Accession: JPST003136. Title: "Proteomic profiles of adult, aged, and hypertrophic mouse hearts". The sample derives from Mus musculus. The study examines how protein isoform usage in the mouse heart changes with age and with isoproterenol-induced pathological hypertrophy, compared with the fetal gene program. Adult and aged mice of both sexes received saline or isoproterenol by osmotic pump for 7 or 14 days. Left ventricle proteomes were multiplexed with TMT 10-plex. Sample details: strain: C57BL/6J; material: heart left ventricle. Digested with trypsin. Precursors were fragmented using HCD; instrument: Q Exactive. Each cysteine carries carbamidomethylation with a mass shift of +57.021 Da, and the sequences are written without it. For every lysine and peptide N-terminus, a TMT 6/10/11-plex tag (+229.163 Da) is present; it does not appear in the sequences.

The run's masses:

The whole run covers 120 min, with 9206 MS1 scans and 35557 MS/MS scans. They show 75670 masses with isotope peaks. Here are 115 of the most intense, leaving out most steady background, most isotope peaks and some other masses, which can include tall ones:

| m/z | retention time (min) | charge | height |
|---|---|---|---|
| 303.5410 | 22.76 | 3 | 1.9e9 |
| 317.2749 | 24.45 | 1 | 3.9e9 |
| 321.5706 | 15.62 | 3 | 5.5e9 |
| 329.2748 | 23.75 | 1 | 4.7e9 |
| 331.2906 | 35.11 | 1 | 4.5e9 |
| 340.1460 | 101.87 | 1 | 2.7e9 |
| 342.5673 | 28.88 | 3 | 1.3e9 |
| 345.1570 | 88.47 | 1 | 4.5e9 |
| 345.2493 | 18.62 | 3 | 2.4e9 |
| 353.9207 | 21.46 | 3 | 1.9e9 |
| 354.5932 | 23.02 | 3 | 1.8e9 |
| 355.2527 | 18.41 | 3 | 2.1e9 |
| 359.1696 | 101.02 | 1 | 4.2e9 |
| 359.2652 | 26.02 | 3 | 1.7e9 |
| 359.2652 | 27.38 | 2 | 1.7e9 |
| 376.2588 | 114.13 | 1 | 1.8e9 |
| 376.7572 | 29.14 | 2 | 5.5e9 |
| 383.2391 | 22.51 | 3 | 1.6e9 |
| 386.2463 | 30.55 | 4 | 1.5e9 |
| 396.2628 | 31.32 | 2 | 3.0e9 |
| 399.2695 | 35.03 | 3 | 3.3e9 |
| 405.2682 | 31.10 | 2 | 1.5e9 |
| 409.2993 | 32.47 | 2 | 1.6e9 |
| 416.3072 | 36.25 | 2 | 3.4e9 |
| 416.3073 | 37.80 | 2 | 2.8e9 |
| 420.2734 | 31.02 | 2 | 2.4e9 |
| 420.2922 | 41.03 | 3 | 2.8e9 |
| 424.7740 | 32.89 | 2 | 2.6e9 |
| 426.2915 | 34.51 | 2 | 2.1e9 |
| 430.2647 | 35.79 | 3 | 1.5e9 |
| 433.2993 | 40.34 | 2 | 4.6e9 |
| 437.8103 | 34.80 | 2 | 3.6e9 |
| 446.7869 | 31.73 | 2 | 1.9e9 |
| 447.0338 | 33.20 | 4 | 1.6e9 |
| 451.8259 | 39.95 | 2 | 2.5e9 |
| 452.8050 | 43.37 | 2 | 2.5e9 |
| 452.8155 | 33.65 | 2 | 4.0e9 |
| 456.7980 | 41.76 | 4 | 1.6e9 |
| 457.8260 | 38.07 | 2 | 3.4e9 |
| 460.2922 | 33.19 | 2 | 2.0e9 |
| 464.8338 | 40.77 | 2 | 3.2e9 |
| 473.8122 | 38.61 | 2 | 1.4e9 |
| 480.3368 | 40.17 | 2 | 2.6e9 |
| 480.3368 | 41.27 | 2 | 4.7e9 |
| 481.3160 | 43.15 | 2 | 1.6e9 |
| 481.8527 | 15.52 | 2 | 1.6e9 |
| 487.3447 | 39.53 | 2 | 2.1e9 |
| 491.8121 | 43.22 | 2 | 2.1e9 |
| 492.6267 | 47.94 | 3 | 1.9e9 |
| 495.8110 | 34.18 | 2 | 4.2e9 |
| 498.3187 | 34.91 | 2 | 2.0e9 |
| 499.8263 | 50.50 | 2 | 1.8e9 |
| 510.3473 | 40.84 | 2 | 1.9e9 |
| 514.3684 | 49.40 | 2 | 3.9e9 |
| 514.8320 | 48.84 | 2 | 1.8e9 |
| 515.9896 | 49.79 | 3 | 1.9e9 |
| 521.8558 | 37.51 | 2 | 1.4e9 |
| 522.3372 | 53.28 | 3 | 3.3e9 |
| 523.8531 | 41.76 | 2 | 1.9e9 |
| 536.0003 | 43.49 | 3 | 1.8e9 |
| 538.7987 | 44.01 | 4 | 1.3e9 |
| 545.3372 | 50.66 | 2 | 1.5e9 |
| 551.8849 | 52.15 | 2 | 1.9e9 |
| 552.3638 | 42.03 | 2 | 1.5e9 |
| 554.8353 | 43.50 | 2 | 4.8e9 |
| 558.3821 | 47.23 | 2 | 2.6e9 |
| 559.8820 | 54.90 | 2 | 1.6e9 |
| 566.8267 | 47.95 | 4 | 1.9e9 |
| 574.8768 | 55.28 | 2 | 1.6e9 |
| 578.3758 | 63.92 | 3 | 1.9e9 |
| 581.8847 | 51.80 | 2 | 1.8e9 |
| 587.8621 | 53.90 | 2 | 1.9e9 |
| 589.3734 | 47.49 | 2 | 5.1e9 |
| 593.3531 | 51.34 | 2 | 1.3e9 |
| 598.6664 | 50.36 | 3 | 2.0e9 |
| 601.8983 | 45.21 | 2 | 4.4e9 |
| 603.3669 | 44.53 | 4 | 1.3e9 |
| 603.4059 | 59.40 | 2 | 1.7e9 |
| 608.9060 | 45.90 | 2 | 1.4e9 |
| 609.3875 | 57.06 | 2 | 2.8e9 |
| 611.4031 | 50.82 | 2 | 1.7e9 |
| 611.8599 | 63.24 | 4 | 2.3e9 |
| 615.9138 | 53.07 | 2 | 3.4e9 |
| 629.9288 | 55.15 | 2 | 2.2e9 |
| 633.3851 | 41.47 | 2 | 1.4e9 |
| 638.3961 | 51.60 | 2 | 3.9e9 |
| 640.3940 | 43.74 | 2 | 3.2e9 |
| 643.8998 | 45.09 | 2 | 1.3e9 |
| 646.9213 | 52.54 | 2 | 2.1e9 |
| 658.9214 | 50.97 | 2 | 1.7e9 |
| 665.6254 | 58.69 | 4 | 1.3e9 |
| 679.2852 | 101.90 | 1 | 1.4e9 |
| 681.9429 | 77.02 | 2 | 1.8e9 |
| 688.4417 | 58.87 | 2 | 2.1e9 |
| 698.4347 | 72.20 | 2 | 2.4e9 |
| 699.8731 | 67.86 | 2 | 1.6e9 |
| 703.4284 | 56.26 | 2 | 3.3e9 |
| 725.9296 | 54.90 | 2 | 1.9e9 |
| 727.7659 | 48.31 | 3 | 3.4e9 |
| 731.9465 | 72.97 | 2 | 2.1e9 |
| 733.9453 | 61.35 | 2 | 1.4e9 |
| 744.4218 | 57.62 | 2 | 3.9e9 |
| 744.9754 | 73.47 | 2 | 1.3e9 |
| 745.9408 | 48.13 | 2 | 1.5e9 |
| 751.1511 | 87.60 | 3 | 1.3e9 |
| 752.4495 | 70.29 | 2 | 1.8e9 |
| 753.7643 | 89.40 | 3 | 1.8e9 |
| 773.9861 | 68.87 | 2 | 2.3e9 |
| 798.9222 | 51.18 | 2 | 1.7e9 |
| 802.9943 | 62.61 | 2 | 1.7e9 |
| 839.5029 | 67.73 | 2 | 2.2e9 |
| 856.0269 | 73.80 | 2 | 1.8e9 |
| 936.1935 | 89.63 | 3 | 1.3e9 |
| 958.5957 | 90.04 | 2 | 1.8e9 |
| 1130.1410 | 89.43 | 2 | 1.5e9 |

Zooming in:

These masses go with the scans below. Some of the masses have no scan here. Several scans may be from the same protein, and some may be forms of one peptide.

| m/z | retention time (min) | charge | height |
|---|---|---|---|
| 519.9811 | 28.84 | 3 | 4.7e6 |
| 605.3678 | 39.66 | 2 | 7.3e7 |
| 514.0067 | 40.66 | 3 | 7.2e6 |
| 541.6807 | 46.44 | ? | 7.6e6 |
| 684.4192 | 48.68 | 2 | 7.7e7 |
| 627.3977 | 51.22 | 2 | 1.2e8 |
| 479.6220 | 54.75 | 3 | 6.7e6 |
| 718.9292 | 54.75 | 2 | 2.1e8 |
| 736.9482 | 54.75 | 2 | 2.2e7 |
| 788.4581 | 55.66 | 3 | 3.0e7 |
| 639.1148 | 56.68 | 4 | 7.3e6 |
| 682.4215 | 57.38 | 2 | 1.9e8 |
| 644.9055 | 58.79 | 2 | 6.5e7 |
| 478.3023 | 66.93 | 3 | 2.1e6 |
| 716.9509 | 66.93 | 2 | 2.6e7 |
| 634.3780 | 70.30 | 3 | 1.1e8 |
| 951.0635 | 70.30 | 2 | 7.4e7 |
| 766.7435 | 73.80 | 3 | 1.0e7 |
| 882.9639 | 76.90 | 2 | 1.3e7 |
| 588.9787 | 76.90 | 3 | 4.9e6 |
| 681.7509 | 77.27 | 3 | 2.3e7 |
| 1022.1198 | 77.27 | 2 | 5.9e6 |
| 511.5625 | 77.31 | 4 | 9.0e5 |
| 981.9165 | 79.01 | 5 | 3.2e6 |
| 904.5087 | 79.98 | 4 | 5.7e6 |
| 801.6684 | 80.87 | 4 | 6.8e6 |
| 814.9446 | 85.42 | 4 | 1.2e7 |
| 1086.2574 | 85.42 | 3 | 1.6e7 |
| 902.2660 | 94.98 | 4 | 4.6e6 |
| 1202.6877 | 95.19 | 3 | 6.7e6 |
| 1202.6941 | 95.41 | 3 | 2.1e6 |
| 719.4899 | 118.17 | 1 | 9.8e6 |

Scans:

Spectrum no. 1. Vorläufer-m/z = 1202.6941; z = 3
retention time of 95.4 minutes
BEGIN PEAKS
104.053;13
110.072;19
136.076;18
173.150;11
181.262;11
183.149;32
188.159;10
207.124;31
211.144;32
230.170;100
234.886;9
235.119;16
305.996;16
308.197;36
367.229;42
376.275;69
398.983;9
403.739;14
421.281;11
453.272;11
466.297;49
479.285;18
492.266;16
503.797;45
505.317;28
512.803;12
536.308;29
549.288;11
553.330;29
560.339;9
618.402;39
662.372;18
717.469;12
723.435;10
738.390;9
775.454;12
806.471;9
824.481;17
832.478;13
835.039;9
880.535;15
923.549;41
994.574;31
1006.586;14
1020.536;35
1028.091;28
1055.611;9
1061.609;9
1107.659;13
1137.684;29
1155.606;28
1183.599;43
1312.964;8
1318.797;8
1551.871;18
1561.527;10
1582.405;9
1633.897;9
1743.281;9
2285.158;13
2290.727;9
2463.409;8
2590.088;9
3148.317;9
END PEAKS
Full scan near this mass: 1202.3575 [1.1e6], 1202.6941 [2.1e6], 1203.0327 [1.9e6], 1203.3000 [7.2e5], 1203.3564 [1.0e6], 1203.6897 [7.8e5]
Proposed peptides:
1. HVSLGTVTLLWDPPLIDGGSPIINYVIEK as its M+1 isotope (99%)
Annotated peaks: y1 = 376.275 | y2 = 505.317 | y3 = 618.402 | y4 = 717.469 | y5 = 880.535 | y6 = 994.574 | y7 = 1107.659 | y13 = 1633.897 | b1 = 367.229 | b2 = 466.297 | b3 = 553.330 | b5 = 723.435 | b6 = 824.481 | b7 = 923.549 | b8 2+ = 512.803 | b9 = 1137.684 | b12 = 1551.871 | b6-H2O = 806.471 | b6-H2O 2+ = 403.739 | b7-H2O 2+ = 453.272 | b8-H2O = 1006.586 | b8-H2O 2+ = 503.797 | b9-H2O 2+ = 560.339 | int PL-CO = 183.149 | int PL = 211.144 | int PPL = 308.197 | int PPLI = 421.281 | int PPLID = 536.308 | imm. H = 110.072 | imm. Y = 136.076 | whole tag = 230.170

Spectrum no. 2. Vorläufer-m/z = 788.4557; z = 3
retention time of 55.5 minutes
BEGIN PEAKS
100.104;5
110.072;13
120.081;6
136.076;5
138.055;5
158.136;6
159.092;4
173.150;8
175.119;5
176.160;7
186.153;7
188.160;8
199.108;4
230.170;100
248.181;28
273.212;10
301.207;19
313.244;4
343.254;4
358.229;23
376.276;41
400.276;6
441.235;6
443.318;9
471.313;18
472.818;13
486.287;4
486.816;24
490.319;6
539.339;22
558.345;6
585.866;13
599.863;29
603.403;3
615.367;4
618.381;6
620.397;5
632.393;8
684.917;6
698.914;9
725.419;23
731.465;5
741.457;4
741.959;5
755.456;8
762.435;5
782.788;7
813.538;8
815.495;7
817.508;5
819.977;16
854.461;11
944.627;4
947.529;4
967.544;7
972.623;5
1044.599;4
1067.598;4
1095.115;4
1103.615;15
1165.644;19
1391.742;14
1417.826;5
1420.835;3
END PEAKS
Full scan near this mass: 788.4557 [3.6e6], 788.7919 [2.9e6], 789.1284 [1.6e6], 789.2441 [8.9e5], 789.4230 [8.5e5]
Proposed peptides:
1. AGISGKPEPTIEWYK (99%)
Annotated peaks: y1 = 376.276 | y2 = 539.339 | y3 = 725.419 | y4 = 854.461 | y5 = 967.544 | y7 = 1165.644 | y9 = 1391.742 | b1 = 301.207 | b2 = 358.229 | b3 = 471.313 | b4 = 558.345 | b5 = 615.367 | b6 = 972.623 | b6 2+ = 486.816 | b8 2+ = 599.863 | b10 2+ = 698.914 | b11 2+ = 755.456 | b12 2+ = 819.977 | a1 = 273.212 | a3 = 443.318 | a6 = 944.627 | precursor-NH3 3+ = 782.788 | int PT = 199.108 | int EPTI = 441.235 | imm. Y = 136.076 | imm. W = 159.092 | whole tag = 230.170

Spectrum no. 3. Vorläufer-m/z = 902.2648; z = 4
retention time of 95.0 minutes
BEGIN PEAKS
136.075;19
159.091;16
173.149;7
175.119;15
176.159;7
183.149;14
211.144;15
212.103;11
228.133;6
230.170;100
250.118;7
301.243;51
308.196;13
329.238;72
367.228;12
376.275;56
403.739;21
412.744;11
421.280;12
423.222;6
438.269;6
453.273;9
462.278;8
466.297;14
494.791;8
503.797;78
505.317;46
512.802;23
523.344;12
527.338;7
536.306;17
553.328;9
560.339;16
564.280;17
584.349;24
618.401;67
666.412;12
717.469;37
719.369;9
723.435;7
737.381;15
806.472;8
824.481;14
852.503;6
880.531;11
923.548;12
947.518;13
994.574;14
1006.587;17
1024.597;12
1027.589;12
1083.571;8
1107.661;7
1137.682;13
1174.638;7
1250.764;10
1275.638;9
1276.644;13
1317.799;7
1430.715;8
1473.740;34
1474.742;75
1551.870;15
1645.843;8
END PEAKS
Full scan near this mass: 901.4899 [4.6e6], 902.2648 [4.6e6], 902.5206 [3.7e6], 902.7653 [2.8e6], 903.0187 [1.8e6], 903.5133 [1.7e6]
Proposed peptides:
1. HVSLGTVTLLWDPPLIDGGSPIINYVIEK as its M+1 isotope (99%)
Annotated peaks: y1 = 376.275 | y2 = 505.317 | y3 = 618.401 | y4 = 717.469 | y5 = 880.531 | y6 = 994.574 | y7 = 1107.661 | y9 = 1317.799 | y17 2+ = 1027.589 | b1 = 367.228 | b2 = 466.297 | b3 = 553.328 | b4 = 666.412 | b5 = 723.435 | b6 = 824.481 | b6 2+ = 412.744 | b7 = 923.548 | b7 2+ = 462.278 | b8 = 1024.597 | b8 2+ = 512.802 | b9 = 1137.682 | b10 = 1250.764 | b12 = 1551.870 | b6-H2O = 806.472 | b6-H2O 2+ = 403.739 | b7-H2O 2+ = 453.273 | b8-H2O = 1006.587 | b8-H2O 2+ = 503.797 | b9-H2O 2+ = 560.339 | int PL-CO = 183.149 | int PL = 211.144 | int IN = 228.133 | int PPL = 308.196 | int PPLI = 421.280 | int DPPL = 423.222 | int PIIN = 438.269 | int PPLID = 536.306 | imm. Y = 136.075 | imm. W = 159.091 | whole tag = 230.170

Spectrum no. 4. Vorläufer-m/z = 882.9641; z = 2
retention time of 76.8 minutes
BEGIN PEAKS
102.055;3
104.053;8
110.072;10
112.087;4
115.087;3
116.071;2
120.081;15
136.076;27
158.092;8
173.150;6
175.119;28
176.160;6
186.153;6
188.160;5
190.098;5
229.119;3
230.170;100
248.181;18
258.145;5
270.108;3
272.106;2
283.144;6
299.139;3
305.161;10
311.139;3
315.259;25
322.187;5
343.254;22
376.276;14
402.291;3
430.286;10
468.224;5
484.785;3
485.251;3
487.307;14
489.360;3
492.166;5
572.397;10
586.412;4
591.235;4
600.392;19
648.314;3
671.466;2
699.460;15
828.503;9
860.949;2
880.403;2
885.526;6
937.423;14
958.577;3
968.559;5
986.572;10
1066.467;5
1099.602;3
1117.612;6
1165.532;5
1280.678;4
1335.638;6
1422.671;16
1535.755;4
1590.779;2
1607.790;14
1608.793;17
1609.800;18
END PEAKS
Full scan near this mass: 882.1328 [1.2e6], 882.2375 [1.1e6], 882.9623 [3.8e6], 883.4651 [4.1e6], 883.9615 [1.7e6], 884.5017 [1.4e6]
Proposed peptides:
1. ISGLVEGTMYYFR (99%)
Annotated peaks: y1 = 175.119 | y2 = 322.187 | y3 = 485.251 | y4 = 648.314 | y6 = 880.403 | y7 = 937.423 | y8 = 1066.467 | y9 = 1165.532 | y11 = 1335.638 | y12 = 1422.671 | b1 = 343.254 | b2 = 430.286 | b3 = 487.307 | b4 = 600.392 | b5 = 699.460 | b6 = 828.503 | b7 = 885.526 | b8 = 986.572 | b9 = 1117.612 | b10 = 1280.678 | y1-NH3 = 158.092 | y2-NH3 = 305.161 | y3-NH3 = 468.224 | b8-H2O = 968.559 | b9-H2O = 1099.602 | a1 = 315.259 | a2 = 402.291 | a4 = 572.397 | a5 = 671.466 | a8 = 958.577 | int VE = 229.119 | int SGL = 258.145 | int YF-CO = 283.144 | int YF = 311.139 | imm. E = 102.055 | imm. M = 104.053 | imm. R-NH3 = 112.087 | imm. F = 120.081 | imm. Y = 136.076 | whole tag = 230.170

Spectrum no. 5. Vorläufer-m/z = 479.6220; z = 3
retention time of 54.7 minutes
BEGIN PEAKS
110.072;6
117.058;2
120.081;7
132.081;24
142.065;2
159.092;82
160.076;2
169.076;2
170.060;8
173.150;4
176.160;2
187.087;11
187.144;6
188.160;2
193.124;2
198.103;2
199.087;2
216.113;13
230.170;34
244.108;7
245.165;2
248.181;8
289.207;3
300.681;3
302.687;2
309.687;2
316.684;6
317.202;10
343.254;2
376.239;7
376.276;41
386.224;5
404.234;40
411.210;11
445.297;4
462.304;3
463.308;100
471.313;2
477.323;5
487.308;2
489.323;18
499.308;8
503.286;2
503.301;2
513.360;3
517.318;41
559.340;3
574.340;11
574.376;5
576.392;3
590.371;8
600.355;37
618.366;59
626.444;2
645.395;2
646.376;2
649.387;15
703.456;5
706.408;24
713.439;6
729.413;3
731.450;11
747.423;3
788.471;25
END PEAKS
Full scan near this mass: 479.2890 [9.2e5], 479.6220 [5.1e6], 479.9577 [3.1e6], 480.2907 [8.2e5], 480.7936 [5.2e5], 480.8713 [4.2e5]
Proposed peptides:
1. SSITLGWSK (99%)
Annotated peaks: y1 = 376.276 | y2 = 463.308 | y3 = 649.387 | y4 = 706.408 | b1 = 317.202 | b2 = 404.234 | b3 = 517.318 | b4 = 618.366 | b5 = 731.450 | b6 = 788.471 | y2-H2O = 445.297 | y3-NH3 2+ = 316.684 | b2-H2O = 386.224 | b3-H2O = 499.308 | b4-H2O = 600.355 | b5-H2O = 713.439 | a1 = 289.207 | a2 = 376.239 | a3 = 489.323 | a4 = 590.371 | a5 = 703.456 | int GW-CO = 216.113 | int GW = 244.108 | imm. W = 159.092 | whole tag = 230.170

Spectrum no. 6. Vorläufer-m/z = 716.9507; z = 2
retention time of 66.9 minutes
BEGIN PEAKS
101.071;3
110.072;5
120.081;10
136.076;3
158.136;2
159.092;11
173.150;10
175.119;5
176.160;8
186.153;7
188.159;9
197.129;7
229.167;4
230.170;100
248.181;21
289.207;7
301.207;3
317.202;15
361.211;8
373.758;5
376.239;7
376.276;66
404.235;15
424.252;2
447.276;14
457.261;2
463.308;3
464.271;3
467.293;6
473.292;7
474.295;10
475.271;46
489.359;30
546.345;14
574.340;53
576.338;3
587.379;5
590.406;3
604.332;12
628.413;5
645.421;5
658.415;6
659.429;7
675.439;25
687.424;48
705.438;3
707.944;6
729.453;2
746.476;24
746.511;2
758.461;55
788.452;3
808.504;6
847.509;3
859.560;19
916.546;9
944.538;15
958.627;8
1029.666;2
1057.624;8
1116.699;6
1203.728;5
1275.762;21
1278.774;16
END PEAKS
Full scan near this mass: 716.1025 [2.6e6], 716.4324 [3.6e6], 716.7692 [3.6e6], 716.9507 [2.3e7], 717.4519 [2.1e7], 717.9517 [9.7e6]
Proposed peptides:
1. SSAVLAWLK (99%)
Annotated peaks: y1 = 376.276 | y2 = 489.359 | y3 = 675.439 | y4 = 746.476 | y5 = 859.560 | y6 = 958.627 | y7 = 1029.666 | y8 = 1116.699 | b1 = 317.202 | b2 = 404.235 | b3 = 475.271 | b4 = 574.340 | b5 = 687.424 | b6 = 758.461 | b7 = 944.538 | b8 = 1057.624 | y3-NH3 = 658.415 | y4-NH3 = 729.453 | b3-H2O = 457.261 | a1 = 289.207 | a2 = 376.239 | a3 = 447.276 | a4 = 546.345 | a5 = 659.429 | a7 = 916.546 | precursor-H2O 2+ = 707.944 | imm. W = 159.092 | whole tag = 230.170

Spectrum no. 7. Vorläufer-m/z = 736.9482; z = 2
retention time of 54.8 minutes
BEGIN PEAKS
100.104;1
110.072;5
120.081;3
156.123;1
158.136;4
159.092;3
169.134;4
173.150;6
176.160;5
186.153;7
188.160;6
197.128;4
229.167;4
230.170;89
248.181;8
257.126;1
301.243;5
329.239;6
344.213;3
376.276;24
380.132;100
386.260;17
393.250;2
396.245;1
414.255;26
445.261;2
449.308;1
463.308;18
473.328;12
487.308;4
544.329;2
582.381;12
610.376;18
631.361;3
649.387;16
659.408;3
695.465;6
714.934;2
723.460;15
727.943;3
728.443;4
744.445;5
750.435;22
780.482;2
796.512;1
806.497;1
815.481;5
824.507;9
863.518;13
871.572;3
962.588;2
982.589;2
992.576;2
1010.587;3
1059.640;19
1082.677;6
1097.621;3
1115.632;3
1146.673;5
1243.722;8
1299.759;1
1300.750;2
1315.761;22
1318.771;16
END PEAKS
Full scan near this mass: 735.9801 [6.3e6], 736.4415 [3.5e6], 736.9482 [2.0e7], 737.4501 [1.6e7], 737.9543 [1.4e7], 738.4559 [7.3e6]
Proposed peptides:
1. PSPVITWSK (99%)
Annotated peaks: y1 = 376.276 | y2 = 463.308 | y3 = 649.387 | y4 = 750.435 | y5 = 863.518 | y6 = 962.588 | y7 = 1059.640 | y8 = 1146.673 | b2 = 414.255 | b4 = 610.376 | b5 = 723.460 | b6 = 824.507 | b7 = 1010.587 | b8 = 1097.621 | b2-H2O = 396.245 | b6-H2O = 806.497 | b7-H2O = 992.576 | a2 = 386.260 | a4 = 582.381 | a5 = 695.465 | a6 = 796.512 | a7 = 982.589 | precursor-H2O 2+ = 727.943 | imm. W = 159.092 | whole tag = 230.170 | precursor-H2O 2+ iso1 = 728.443

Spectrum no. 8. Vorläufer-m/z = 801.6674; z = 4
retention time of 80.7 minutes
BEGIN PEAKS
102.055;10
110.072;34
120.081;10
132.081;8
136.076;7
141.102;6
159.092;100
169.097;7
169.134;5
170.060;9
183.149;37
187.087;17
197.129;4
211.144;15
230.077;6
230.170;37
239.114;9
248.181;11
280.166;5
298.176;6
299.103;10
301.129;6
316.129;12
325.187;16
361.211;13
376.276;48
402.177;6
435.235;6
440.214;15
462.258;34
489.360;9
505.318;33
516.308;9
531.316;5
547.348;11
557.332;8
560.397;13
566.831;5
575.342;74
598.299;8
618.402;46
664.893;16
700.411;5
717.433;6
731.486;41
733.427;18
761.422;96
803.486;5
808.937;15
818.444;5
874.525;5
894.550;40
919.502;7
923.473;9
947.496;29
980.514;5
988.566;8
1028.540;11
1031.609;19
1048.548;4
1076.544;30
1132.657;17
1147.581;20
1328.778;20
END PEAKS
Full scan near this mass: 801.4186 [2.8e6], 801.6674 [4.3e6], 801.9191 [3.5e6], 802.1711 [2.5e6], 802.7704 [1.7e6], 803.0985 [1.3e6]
Proposed peptides:
1. MTLWWEAPLNDGCAPVTHYIIEK as its M+1 isotope (99%)
Annotated peaks: y1 = 376.276 | y2 = 505.318 | y3 = 618.402 | y4 = 731.486 | y5 = 894.550 | y6 = 1031.609 | y6 2+ = 516.308 | y7 = 1132.657 | y7 2+ = 566.831 | y9 = 1328.778 | y9 2+ = 664.893 | y10 2+ = 700.411 | y12 2+ = 808.937 | y14 2+ = 923.473 | y16 2+ = 1028.540 | b1 = 361.211 | b2 = 462.258 | b3 = 575.342 | b4 = 761.422 | b5 = 947.496 | b6 = 1076.544 | b7 = 1147.581 | b3-H2O = 557.332 | a3 = 547.348 | a4 = 733.427 | a5 = 919.502 | a6 = 1048.548 | int AP-CO = 141.102 | int AP = 169.097 | int PV-CO = 169.134 | int PL-CO = 183.149 | int PV = 197.129 | int PL = 211.144 | int ND = 230.077 | int TH = 239.114 | int PVT-H2O = 280.166 | int PVT = 298.176 | int HY = 301.129 | int WE = 316.129 | int PLN = 325.187 | int THY = 402.177 | int PVTH = 435.235 | int PLND = 440.214 | int PVTHY = 598.299 | imm. E = 102.055 | imm. H = 110.072 | imm. Y = 136.076 | imm. W = 159.092 | whole tag = 230.170

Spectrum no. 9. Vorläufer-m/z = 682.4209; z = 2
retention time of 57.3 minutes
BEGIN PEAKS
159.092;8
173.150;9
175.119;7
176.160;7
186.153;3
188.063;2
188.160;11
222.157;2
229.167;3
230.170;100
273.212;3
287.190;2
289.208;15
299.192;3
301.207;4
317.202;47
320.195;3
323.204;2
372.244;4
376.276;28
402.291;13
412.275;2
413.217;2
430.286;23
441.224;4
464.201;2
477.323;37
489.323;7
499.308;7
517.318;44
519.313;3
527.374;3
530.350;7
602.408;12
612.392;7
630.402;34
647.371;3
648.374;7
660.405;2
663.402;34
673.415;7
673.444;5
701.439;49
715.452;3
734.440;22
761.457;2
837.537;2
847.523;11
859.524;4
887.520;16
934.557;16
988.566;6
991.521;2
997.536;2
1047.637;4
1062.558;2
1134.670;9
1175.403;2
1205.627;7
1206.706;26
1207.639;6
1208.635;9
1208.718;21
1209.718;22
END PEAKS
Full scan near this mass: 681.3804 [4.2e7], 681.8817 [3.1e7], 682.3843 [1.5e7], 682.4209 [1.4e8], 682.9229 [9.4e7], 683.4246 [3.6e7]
Proposed peptides:
1. SISLAWTK (99%)
Annotated peaks: y1 = 376.276 | y2 = 477.323 | y3 = 663.402 | y4 = 734.440 | y5 = 847.523 | y6 = 934.557 | y7 = 1047.637 | b1 = 317.202 | b2 = 430.286 | b3 = 517.318 | b4 = 630.402 | b5 = 701.439 | b6 = 887.520 | b7 = 988.566 | b2-H2O = 412.275 | b3-H2O = 499.308 | b4-H2O = 612.392 | a1 = 289.208 | a2 = 402.291 | a3 = 489.323 | a4 = 602.408 | a5 = 673.444 | a6 = 859.524 | precursor-H2O 2+ = 673.415 | imm. W = 159.092 | whole tag = 230.170

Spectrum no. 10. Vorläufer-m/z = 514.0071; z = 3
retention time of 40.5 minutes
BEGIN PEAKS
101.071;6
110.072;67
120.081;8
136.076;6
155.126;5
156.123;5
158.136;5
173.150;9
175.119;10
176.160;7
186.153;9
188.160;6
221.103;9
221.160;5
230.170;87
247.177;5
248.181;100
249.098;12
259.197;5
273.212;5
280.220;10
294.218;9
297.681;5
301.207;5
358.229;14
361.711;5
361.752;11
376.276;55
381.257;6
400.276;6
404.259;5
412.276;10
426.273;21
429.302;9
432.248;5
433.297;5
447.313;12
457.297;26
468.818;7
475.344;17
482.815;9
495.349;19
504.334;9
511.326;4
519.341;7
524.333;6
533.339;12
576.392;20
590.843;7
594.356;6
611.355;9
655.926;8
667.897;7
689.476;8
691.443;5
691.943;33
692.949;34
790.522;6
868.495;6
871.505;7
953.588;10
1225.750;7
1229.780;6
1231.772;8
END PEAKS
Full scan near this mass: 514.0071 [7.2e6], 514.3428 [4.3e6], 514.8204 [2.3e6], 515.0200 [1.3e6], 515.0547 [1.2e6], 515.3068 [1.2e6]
Proposed peptides:
1. KYTLTVK (99%)
Annotated peaks: y1 = 376.276 | y2 = 475.344 | y3 = 576.392 | y4 = 689.476 | y5 = 790.522 | y6 = 953.588 | b1 2+ = 294.218 | b3 2+ = 426.273 | b4 2+ = 482.815 | b5 2+ = 533.339 | b5-H2O 2+ = 524.333 | imm. Y = 136.076 | whole tag = 230.170

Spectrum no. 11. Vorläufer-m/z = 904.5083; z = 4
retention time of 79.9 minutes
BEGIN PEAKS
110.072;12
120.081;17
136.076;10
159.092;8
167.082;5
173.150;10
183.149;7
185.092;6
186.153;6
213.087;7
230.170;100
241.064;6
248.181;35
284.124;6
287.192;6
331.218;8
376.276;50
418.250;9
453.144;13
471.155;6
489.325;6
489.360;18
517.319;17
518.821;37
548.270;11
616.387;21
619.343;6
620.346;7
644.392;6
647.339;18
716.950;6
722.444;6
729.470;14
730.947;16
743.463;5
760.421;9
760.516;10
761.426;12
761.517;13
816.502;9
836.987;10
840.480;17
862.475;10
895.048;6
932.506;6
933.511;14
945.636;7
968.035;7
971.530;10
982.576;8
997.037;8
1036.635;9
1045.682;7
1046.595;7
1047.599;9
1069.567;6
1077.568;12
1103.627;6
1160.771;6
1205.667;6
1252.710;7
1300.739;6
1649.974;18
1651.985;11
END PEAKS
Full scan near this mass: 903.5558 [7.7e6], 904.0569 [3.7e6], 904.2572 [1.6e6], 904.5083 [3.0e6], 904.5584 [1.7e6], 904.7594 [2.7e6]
Proposed peptides:
1. TSVVLSWTKPDFDGGSIITDYLVERK as its M+1 isotope (99%)
Annotated peaks: y1 = 376.276 | y6 = 1036.635 | y6 2+ = 518.821 | y8 = 1252.710 | y13 2+ = 840.480 | y15 2+ = 971.530 | y17 2+ = 1077.568 | y20 3+ = 933.511 | b1 = 331.218 | b2 = 418.250 | b3 = 517.319 | b4 = 616.387 | b5 = 729.470 | b6 = 816.502 | b8 = 1103.627 | b9 2+ = 730.947 | b11 2+ = 836.987 | b13 2+ = 968.035 | y3-NH3 = 644.392 | y4-NH3 = 743.463 | a3 = 489.325 | int PD-CO = 185.092 | int PD = 213.087 | imm. F = 120.081 | imm. Y = 136.076 | imm. W = 159.092 | whole tag = 230.170

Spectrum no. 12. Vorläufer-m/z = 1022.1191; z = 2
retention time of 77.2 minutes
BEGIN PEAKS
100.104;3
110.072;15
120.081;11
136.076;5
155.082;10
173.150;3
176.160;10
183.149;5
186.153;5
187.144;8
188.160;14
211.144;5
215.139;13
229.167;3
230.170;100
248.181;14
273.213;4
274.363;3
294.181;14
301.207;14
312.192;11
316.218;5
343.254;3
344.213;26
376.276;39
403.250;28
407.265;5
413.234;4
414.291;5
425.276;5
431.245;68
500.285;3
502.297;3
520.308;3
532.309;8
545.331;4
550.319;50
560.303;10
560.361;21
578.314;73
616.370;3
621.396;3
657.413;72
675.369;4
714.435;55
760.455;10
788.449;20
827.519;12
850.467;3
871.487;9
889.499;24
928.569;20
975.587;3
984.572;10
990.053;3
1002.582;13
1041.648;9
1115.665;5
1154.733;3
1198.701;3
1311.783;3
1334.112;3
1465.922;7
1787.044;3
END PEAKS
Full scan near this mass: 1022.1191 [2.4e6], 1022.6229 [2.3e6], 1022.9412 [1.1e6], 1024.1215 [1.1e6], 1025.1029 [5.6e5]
Proposed peptides:
1. NSFPITIITLGPPSK (99%)
Annotated peaks: y1 = 376.276 | y3 = 560.361 | y4 = 657.413 | y5 = 714.435 | y6 = 827.519 | y7 = 928.569 | y8 = 1041.648 | y9 = 1154.733 | y12 = 1465.922 | b1 = 344.213 | b2 = 431.245 | b3 = 578.314 | b4 = 675.369 | b5 = 788.449 | b6 = 889.499 | b7 = 1002.582 | b8 = 1115.665 | b2-H2O = 413.234 | b3-H2O = 560.303 | b6-H2O = 871.487 | b7-H2O = 984.572 | b9-H2O = 1198.701 | b10-H2O = 1311.783 | a1 = 316.218 | a2 = 403.250 | a3 = 550.319 | a5 = 760.455 | int GP = 155.082 | int PI-CO = 183.149 | int IT-CO = 187.144 | int PI = 211.144 | int IT = 215.139 | int PIT-H2O = 294.181 | int PIT = 312.192 | int PITI = 425.276 | imm. F = 120.081 | whole tag = 230.170

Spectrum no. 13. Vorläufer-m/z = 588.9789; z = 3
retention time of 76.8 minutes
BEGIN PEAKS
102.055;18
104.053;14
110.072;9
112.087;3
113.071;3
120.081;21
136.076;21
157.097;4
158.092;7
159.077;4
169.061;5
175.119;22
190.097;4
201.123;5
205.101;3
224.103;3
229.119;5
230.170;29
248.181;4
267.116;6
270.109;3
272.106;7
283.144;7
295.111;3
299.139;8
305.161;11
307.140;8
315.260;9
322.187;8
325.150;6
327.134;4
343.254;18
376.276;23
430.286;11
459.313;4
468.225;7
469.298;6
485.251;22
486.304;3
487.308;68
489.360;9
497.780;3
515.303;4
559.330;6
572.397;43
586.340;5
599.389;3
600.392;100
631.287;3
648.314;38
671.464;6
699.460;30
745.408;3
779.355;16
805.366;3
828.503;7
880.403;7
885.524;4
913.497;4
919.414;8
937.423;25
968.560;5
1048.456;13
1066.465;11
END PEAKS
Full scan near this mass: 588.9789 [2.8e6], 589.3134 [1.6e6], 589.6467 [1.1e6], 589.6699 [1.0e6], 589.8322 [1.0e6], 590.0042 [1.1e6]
The same neutral mass as scan 4, at another charge and at about the same time. Shared peaks include scan 4's b7, y1, y2, y3, y4, y6, y7 and y8.
Proposed peptides:
1. ISGLVEGTMYYFR (99%)
Annotated peaks: y1 = 175.119 | y2 = 322.187 | y3 = 485.251 | y4 = 648.314 | y5 = 779.355 | y6 = 880.403 | y7 = 937.423 | y8 = 1066.465 | b1 = 343.254 | b2 = 430.286 | b3 = 487.308 | b4 = 600.392 | b5 = 699.460 | b6 = 828.503 | b7 = 885.524 | y1-NH3 = 158.092 | y2-NH3 = 305.161 | y3-NH3 = 468.225 | y4-NH3 = 631.287 | y7-H2O = 919.414 | y8-H2O = 1048.456 | b3-H2O = 469.298 | b8-H2O = 968.560 | a1 = 315.260 | a3 = 459.313 | a4 = 572.397 | a5 = 671.464 | int GT = 159.077 | int VE-CO = 201.123 | int VE = 229.119 | int MY-CO = 267.116 | int MY = 295.111 | int YY-CO = 299.139 | int YY = 327.134 | imm. E = 102.055 | imm. M = 104.053 | imm. R-NH3 = 112.087 | imm. F = 120.081 | imm. Y = 136.076 | whole tag = 230.170

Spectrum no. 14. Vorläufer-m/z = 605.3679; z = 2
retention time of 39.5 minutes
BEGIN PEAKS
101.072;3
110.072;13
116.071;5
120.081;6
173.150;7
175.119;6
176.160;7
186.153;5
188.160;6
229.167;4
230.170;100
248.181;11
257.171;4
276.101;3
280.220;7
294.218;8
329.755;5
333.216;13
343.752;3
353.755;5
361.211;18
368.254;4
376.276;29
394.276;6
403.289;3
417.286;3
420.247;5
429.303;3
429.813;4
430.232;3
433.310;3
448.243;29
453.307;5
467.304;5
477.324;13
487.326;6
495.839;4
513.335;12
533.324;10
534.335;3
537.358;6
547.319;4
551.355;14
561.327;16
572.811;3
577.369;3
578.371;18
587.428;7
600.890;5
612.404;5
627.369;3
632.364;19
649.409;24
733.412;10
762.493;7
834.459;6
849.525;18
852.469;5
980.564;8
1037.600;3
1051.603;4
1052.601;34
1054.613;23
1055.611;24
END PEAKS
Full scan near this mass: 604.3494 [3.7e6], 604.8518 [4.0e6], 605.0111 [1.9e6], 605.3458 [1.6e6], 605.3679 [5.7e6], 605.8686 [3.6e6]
Proposed peptides:
1. MSIATTK (99%)
Annotated peaks: y1 = 376.276 | y2 = 477.324 | y3 = 578.371 | y4 = 649.409 | y5 = 762.493 | y6 = 849.525 | b1 = 361.211 | b2 = 448.243 | b3 = 561.327 | b4 = 632.364 | b5 = 733.412 | b6 = 834.459 | b2-H2O = 430.232 | a1 = 333.216 | a2 = 420.247 | whole tag = 230.170

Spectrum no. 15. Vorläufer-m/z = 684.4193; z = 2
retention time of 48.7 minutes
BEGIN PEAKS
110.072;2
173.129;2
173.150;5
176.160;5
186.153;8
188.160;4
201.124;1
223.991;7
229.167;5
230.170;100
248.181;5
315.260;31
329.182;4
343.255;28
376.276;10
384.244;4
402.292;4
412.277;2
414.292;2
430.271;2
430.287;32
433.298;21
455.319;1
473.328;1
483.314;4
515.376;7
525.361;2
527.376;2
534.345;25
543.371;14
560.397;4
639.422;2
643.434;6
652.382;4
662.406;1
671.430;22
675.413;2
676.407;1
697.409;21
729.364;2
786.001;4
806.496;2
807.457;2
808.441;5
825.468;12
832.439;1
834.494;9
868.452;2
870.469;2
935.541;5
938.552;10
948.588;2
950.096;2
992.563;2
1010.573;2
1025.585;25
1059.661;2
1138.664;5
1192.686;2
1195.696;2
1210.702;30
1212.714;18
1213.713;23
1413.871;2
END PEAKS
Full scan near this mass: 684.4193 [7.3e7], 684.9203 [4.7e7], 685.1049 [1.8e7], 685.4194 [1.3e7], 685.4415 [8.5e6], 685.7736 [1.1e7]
Proposed peptides:
1. ISLQYTGK (99%)
Annotated peaks: y1 = 376.276 | y2 = 433.298 | y3 = 534.345 | y4 = 697.409 | y5 = 825.468 | y6 = 938.552 | y7 = 1025.585 | b1 = 343.255 | b2 = 430.287 | b3 = 543.371 | b4 = 671.430 | b5 = 834.494 | b6 = 935.541 | b7 = 992.563 | y5-H2O = 807.457 | y5-NH3 = 808.441 | b2-H2O = 412.277 | b3-H2O = 525.361 | a1 = 315.260 | a2 = 402.292 | a3 = 515.376 | a4 = 643.434 | a5 = 806.496 | precursor-H2O 2+ = 675.413 | int SL-CO = 173.129 | int SL = 201.124 | int SLQ = 329.182 | whole tag = 230.170

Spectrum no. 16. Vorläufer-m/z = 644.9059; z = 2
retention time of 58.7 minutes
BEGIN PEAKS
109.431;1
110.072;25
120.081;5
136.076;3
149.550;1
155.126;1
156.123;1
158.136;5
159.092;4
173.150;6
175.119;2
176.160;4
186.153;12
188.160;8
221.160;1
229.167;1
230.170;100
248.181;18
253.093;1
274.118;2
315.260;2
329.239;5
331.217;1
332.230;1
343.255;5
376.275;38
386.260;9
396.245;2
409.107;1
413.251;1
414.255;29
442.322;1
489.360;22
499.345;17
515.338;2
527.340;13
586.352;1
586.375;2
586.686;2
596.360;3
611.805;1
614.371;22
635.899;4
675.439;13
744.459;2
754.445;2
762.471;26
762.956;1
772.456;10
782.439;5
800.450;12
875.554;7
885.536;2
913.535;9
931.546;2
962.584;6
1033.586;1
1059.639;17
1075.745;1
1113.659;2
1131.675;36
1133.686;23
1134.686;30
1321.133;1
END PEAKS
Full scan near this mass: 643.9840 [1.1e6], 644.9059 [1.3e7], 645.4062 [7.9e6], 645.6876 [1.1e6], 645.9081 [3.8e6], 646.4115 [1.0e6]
Proposed peptides:
1. PSISWLK (98%)
Annotated peaks: y1 = 376.275 | y2 = 489.360 | y3 = 675.439 | y4 = 762.471 | y5 = 875.554 | y6 = 962.584 | b2 = 414.255 | b3 = 527.340 | b4 = 614.371 | b5 = 800.450 | b6 = 913.535 | y4-H2O = 744.459 | b2-H2O = 396.245 | b4-H2O = 596.360 | b5-H2O = 782.439 | a2 = 386.260 | a3 = 499.345 | a4 = 586.375 | a5 = 772.456 | a6 = 885.536 | precursor-H2O 2+ = 635.899 | int SW = 274.118 | imm. W = 159.092 | whole tag = 230.170

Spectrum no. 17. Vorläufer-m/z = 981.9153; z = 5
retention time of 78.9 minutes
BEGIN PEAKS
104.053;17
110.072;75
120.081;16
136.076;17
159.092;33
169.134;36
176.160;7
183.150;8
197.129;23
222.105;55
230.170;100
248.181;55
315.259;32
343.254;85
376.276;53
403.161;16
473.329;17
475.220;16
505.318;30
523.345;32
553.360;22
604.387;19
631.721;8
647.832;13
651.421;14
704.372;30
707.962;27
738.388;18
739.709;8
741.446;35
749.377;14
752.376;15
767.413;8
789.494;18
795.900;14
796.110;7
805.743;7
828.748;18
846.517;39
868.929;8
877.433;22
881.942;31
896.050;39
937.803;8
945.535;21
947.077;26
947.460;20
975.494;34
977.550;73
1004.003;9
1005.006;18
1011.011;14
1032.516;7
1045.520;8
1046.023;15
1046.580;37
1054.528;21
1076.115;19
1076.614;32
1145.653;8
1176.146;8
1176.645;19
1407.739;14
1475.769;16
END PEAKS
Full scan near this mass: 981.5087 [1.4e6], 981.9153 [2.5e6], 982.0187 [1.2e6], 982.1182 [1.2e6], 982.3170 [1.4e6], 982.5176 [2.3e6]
Proposed peptides:
1. IPGPPGKPVIYNVTSDGMSLTWDAPVYDGGSEVTGFHVEK as its M+1 isotope (99%)
Annotated peaks: y1 = 376.276 | y2 = 505.318 | y3 = 604.387 | y4 = 741.446 | y6 = 945.535 | y7 = 1046.580 | y8 = 1145.653 | y12 = 1475.769 | y12 2+ = 738.388 | y13 2+ = 795.900 | y14 2+ = 877.433 | y16 2+ = 975.494 | y17 2+ = 1011.011 | b1 = 343.254 | b7 2+ = 553.360 | b9 2+ = 651.421 | b10 2+ = 707.962 | b11 2+ = 789.494 | b12 2+ = 846.517 | b13 2+ = 896.050 | b17 2+ = 1076.115 | b19-H2O 2+ = 1176.146 | b19-NH3 2+ = 1176.645 | a1 = 315.259 | int PV-CO = 169.134 | int PV = 197.129 | int TWD = 403.161 | int PVYD = 475.220 | imm. M = 104.053 | imm. H = 110.072 | imm. F = 120.081 | imm. Y = 136.076 | imm. W = 159.092 | whole tag = 230.170 | b17 2+ iso1 = 1076.614

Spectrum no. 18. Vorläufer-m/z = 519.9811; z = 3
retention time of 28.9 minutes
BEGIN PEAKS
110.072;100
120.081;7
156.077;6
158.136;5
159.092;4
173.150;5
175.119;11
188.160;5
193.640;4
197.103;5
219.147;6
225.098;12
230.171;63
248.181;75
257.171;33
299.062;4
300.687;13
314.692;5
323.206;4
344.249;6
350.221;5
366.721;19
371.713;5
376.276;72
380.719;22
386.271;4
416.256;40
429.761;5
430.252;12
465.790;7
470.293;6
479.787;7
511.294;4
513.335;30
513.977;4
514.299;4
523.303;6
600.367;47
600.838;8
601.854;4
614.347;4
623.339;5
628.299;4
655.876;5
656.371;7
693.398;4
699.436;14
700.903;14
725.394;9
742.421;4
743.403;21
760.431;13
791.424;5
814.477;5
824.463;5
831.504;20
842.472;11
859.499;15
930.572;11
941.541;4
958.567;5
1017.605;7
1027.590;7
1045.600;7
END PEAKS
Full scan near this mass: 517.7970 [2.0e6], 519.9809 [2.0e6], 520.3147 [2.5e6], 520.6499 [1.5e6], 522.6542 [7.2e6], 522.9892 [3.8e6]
Proposed peptides:
1. RTWSVVSHK (99%)
Annotated peaks: y1 = 376.276 | y2 = 513.335 | y2 2+ = 257.171 | y3 = 600.367 | y3 2+ = 300.687 | y4 = 699.436 | y4 2+ = 350.221 | b1 = 386.271 | b1 2+ = 193.640 | b4 = 760.431 | b4 2+ = 380.719 | b5 = 859.499 | b5 2+ = 430.252 | b6 = 958.567 | b6 2+ = 479.787 | b7 = 1045.600 | b7 2+ = 523.303 | b2-NH3 = 470.293 | b3-NH3 = 656.371 | b4-H2O = 742.421 | b4-NH3 = 743.403 | b4-H2O 2+ = 371.713 | b5-NH3 = 842.472 | b6-NH3 = 941.541 | b7-H2O = 1027.590 | a5 = 831.504 | a6 = 930.572 | a7 = 1017.605 | precursor-H2O 3+ = 513.977 | int SH-CO = 197.103 | int SH = 225.098 | imm. H = 110.072 | imm. W = 159.092 | whole tag = 230.171

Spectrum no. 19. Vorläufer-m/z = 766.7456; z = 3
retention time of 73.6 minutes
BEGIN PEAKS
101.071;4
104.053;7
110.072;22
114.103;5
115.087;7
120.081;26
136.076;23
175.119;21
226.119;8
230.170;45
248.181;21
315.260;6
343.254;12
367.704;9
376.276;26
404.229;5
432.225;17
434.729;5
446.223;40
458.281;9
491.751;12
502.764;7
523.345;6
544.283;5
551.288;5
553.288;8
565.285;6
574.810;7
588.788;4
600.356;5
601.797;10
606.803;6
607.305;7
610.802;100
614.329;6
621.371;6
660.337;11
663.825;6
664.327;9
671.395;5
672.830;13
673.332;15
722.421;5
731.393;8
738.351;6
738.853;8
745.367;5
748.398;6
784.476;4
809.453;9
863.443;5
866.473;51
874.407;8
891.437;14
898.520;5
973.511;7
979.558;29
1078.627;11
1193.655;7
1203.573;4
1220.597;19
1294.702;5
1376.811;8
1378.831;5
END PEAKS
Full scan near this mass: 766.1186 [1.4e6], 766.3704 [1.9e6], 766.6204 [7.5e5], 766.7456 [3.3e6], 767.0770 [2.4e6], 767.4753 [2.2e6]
Proposed peptides:
1. RMNMEITDVLGSTSLFVR (99%)
Annotated peaks: y1 = 175.119 | y5 = 621.371 | y6 = 722.421 | y7 = 809.453 | y8 = 866.473 | y9 = 979.558 | y10 = 1078.627 | y11 = 1193.655 | y12 = 1294.702 | b5 = 891.437 | b5 2+ = 446.223 | b6 2+ = 502.764 | b7 2+ = 553.288 | b8 = 1220.597 | b8 2+ = 610.802 | b9 2+ = 660.337 | y3-NH3 = 404.229 | b3-NH3 = 614.329 | b4-NH3 = 745.367 | b5-NH3 = 874.407 | b7-H2O 2+ = 544.283 | b8-NH3 = 1203.573 | b8-H2O 2+ = 601.797 | a5 = 863.443 | imm. M = 104.053 | imm. F = 120.081 | whole tag = 230.170
Probable co-eluting peptide: LQEALNLFK, 2+, precursor 767.47. Ions: y1 = 376.276 | y2 = 523.345 | b3 = 600.356 | b4 = 671.395 | b5 = 784.476 | b6 = 898.520

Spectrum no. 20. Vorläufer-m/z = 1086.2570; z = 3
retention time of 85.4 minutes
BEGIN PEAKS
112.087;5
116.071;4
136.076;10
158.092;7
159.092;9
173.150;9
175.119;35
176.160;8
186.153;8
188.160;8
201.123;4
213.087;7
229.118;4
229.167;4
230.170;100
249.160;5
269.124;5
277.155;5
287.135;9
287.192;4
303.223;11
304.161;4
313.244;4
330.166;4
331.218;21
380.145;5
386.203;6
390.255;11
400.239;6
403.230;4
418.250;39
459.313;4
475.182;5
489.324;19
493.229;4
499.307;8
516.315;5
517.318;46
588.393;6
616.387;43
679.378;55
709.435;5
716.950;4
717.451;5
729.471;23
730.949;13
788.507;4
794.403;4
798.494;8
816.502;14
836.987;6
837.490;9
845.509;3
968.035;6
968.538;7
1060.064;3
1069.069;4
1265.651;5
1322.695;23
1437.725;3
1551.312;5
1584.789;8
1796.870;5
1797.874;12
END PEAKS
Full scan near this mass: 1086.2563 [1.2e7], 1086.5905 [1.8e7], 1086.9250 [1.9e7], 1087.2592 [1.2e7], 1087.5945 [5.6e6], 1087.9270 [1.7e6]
Proposed peptides:
1. TSVVLSWTKPDFDGGSIITDYLVER (99%)
Annotated peaks: y1 = 175.119 | y2 = 304.161 | y3 = 403.230 | y4 = 516.315 | y5 = 679.378 | y6 = 794.403 | y12 = 1322.695 | y13 = 1437.725 | y14 = 1584.789 | y16 = 1796.870 | b1 = 331.218 | b2 = 418.250 | b3 = 517.318 | b4 = 616.387 | b5 = 729.471 | b6 = 816.502 | b9 2+ = 730.949 | b11 2+ = 836.987 | b13 2+ = 968.035 | y1-NH3 = 158.092 | y2-NH3 = 287.135 | y3-NH3 = 386.203 | b2-H2O = 400.239 | b3-H2O = 499.307 | b6-H2O = 798.494 | b16-NH3 2+ = 1060.064 | a1 = 303.223 | a2 = 390.255 | a3 = 489.324 | a4 = 588.393 | a6 = 788.507 | int LS = 201.123 | int PD = 213.087 | int VE = 229.118 | int YL-CO = 249.160 | int YL = 277.155 | int ITD = 330.166 | int TDY = 380.145 | int TK = 459.313 | int PDFD = 475.182 | int ITDY = 493.229 | imm. R-NH3 = 112.087 | imm. Y = 136.076 | imm. W = 159.092 | whole tag = 230.170 | b11 2+ iso1 = 837.490 | b13 2+ iso1 = 968.538

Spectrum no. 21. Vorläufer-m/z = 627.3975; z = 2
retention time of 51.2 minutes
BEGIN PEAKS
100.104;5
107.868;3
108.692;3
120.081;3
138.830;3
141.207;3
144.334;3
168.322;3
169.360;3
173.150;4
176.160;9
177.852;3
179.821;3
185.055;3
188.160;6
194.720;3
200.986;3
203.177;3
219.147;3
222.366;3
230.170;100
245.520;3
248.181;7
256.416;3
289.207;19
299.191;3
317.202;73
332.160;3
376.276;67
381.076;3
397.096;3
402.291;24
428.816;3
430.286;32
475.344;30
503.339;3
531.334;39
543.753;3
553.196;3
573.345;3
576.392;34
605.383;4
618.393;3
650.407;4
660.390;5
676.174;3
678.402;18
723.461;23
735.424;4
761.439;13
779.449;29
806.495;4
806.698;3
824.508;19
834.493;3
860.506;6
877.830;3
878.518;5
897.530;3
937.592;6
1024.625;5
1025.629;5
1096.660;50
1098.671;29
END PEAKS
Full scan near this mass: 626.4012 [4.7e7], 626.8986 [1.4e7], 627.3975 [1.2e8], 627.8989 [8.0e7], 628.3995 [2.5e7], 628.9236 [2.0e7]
Proposed peptides:
1. SITFTVK (99%)
Annotated peaks: y1 = 376.276 | y2 = 475.344 | y3 = 576.392 | y4 = 723.461 | y5 = 824.508 | y6 = 937.592 | b1 = 317.202 | b2 = 430.286 | b3 = 531.334 | b4 = 678.402 | b5 = 779.449 | b6 = 878.518 | y5-H2O = 806.495 | b4-H2O = 660.390 | b5-H2O = 761.439 | b6-H2O = 860.506 | a1 = 289.207 | a2 = 402.291 | a3 = 503.339 | a4 = 650.407 | precursor-H2O 2+ = 618.393 | imm. F = 120.081 | whole tag = 230.170

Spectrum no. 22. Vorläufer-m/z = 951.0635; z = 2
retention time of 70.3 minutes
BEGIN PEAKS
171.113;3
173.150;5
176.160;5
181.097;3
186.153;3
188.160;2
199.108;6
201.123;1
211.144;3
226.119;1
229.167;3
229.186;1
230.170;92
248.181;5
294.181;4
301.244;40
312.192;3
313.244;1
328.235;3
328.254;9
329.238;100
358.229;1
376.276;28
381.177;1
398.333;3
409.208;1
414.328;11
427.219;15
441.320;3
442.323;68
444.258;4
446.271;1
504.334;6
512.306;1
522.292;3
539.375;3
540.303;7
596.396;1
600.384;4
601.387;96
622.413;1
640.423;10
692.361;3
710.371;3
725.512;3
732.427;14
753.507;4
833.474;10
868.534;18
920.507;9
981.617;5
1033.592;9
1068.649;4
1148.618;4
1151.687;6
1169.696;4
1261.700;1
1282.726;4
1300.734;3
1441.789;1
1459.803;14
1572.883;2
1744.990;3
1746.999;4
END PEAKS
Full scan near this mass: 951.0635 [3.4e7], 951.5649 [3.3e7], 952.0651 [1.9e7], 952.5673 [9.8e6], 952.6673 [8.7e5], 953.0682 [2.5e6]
Proposed peptides:
1. VLPTIDLSTMPQK (99%)
Annotated peaks: y1 = 376.276 | y2 = 504.334 | y3 = 601.387 | y4 = 732.427 | y5 = 833.474 | y6 = 920.507 | y7 = 1033.592 | y8 = 1148.618 | y9 = 1261.700 | y11 = 1459.803 | y12 = 1572.883 | b1 = 329.238 | b2 = 442.323 | b3 = 539.375 | b4 = 640.423 | b5 = 753.507 | b6 = 868.534 | b7 = 981.617 | b8 = 1068.649 | b9 = 1169.696 | b10 = 1300.734 | y11-H2O = 1441.789 | b4-H2O = 622.413 | b9-H2O = 1151.687 | b10-H2O = 1282.726 | a1 = 301.244 | a2 = 414.328 | a5 = 725.512 | int PT-CO = 171.113 | int PT-H2O = 181.097 | int PT = 199.108 | int LS = 201.123 | int LP = 211.144 | int PQ = 226.119 | int LPT-H2O = 294.181 | int LPT = 312.192 | int PTID = 427.219 | int PTIDL = 540.303 | whole tag = 230.170

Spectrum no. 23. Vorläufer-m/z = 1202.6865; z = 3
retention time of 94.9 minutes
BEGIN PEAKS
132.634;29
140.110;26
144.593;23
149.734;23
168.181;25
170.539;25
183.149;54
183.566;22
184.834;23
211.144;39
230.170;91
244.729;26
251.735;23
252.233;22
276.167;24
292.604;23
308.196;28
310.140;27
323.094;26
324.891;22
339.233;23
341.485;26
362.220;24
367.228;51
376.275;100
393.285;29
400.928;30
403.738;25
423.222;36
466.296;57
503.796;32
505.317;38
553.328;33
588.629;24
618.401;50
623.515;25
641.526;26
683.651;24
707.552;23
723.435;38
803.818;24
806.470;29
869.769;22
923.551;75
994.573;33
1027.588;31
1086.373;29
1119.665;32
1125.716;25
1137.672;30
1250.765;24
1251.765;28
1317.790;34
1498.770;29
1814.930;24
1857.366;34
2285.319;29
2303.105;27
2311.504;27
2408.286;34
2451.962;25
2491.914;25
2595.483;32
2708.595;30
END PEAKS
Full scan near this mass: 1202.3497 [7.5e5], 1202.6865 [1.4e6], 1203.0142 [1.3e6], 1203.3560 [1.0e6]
Proposed peptides:
1. HVSLGTVTLLWDPPLIDGGSPIINYVIEK as its M+1 isotope (90%)
Annotated peaks: y1 = 376.275 | y2 = 505.317 | y3 = 618.401 | y6 = 994.573 | y9 = 1317.790 | y17 2+ = 1027.588 | b1 = 367.228 | b2 = 466.296 | b3 = 553.328 | b5 = 723.435 | b5 2+ = 362.220 | b7 = 923.551 | b9 = 1137.672 | b10 = 1250.765 | b6-H2O = 806.470 | b6-H2O 2+ = 403.738 | b8-H2O 2+ = 503.796 | b9-H2O = 1119.665 | a1 = 339.233 | int PPL = 308.196 | int DPP = 310.140 | int DPPL = 423.222 | whole tag = 230.170 | b10 iso1 = 1251.765

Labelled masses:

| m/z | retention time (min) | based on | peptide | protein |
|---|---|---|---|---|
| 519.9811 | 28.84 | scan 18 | RTWSVVSHK | Ttn |
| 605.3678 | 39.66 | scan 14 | MSIATTK | Ttn |
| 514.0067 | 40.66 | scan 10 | KYTLTVK | Ttn (or a close relative) |
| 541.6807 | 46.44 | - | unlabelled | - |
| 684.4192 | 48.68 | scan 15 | ISLQYTGK | Ttn |
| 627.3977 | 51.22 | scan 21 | SITFTVK | Ttn |
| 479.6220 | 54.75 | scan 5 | SSITLGWSK | Ttn |
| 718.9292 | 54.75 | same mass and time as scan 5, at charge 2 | SSITLGWSK | Ttn |
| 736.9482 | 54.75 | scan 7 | PSPVITWSK | Ttn |
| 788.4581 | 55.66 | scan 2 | AGISGKPEPTIEWYK | Ttn |
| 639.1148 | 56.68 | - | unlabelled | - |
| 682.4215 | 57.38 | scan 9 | SISLAWTK | Ttn |
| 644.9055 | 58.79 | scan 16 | PSISWLK | Ttn (or a close relative) |
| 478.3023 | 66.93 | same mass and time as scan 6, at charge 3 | SSAVLAWLK | Ttn |
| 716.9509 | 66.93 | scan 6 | SSAVLAWLK | Ttn |
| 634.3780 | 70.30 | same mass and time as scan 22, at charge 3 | VLPTIDLSTMPQK | Ttn |
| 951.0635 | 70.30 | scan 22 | VLPTIDLSTMPQK | Ttn |
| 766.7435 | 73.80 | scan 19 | RMNMEITDVLGSTSLFVR | Ttn |
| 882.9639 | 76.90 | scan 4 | ISGLVEGTMYYFR | Ttn |
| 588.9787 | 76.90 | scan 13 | ISGLVEGTMYYFR | Ttn |
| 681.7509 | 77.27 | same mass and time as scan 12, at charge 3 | NSFPITIITLGPPSK | Ttn |
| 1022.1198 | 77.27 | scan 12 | NSFPITIITLGPPSK | Ttn |
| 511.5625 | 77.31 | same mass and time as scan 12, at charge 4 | NSFPITIITLGPPSK | Ttn |
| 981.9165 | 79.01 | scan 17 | IPGPPGKPVIYNVTSDGMSLTWDAPVYDGGSEVTGFHVEK as its M+1 isotope | Ttn |
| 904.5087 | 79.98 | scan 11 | TSVVLSWTKPDFDGGSIITDYLVERK as its M+1 isotope | Ttn |
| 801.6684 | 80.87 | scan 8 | MTLWWEAPLNDGCAPVTHYIIEK as its M+1 isotope | Ttn |
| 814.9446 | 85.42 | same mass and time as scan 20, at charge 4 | TSVVLSWTKPDFDGGSIITDYLVER | Ttn |
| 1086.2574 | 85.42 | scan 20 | TSVVLSWTKPDFDGGSIITDYLVER | Ttn |
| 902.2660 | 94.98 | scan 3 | HVSLGTVTLLWDPPLIDGGSPIINYVIEK as its M+1 isotope | Ttn |
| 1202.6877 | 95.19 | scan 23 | HVSLGTVTLLWDPPLIDGGSPIINYVIEK as its M+1 isotope | Ttn |
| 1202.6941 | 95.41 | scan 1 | HVSLGTVTLLWDPPLIDGGSPIINYVIEK as its M+1 isotope | Ttn |
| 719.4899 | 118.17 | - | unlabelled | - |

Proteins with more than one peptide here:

- Scans 1, 2, 3, 4, 5, 6, 7, 8, 9, 10, 11, 12, 13, 14, 15, 16, 17, 18, 19, 20, 21, 22 and 23: 20 peptides of Titin (Ttn, A2ASS6). These scans cover residues 28683-28697, 28970-28978, 29165-29193, 29199-29207, 29266-29291, 29382-29388, 29434-29448, 29545-29584, 29791-29808, 29858-29880, 30227-30233, 30349-30357, 30483-30489, 30883-30890, 30906-30912, 31146-31153, 31263-31271, 31387-31399 and 31523-31535 of its 35213 residues. 2 of the peptides could also come from a close relative.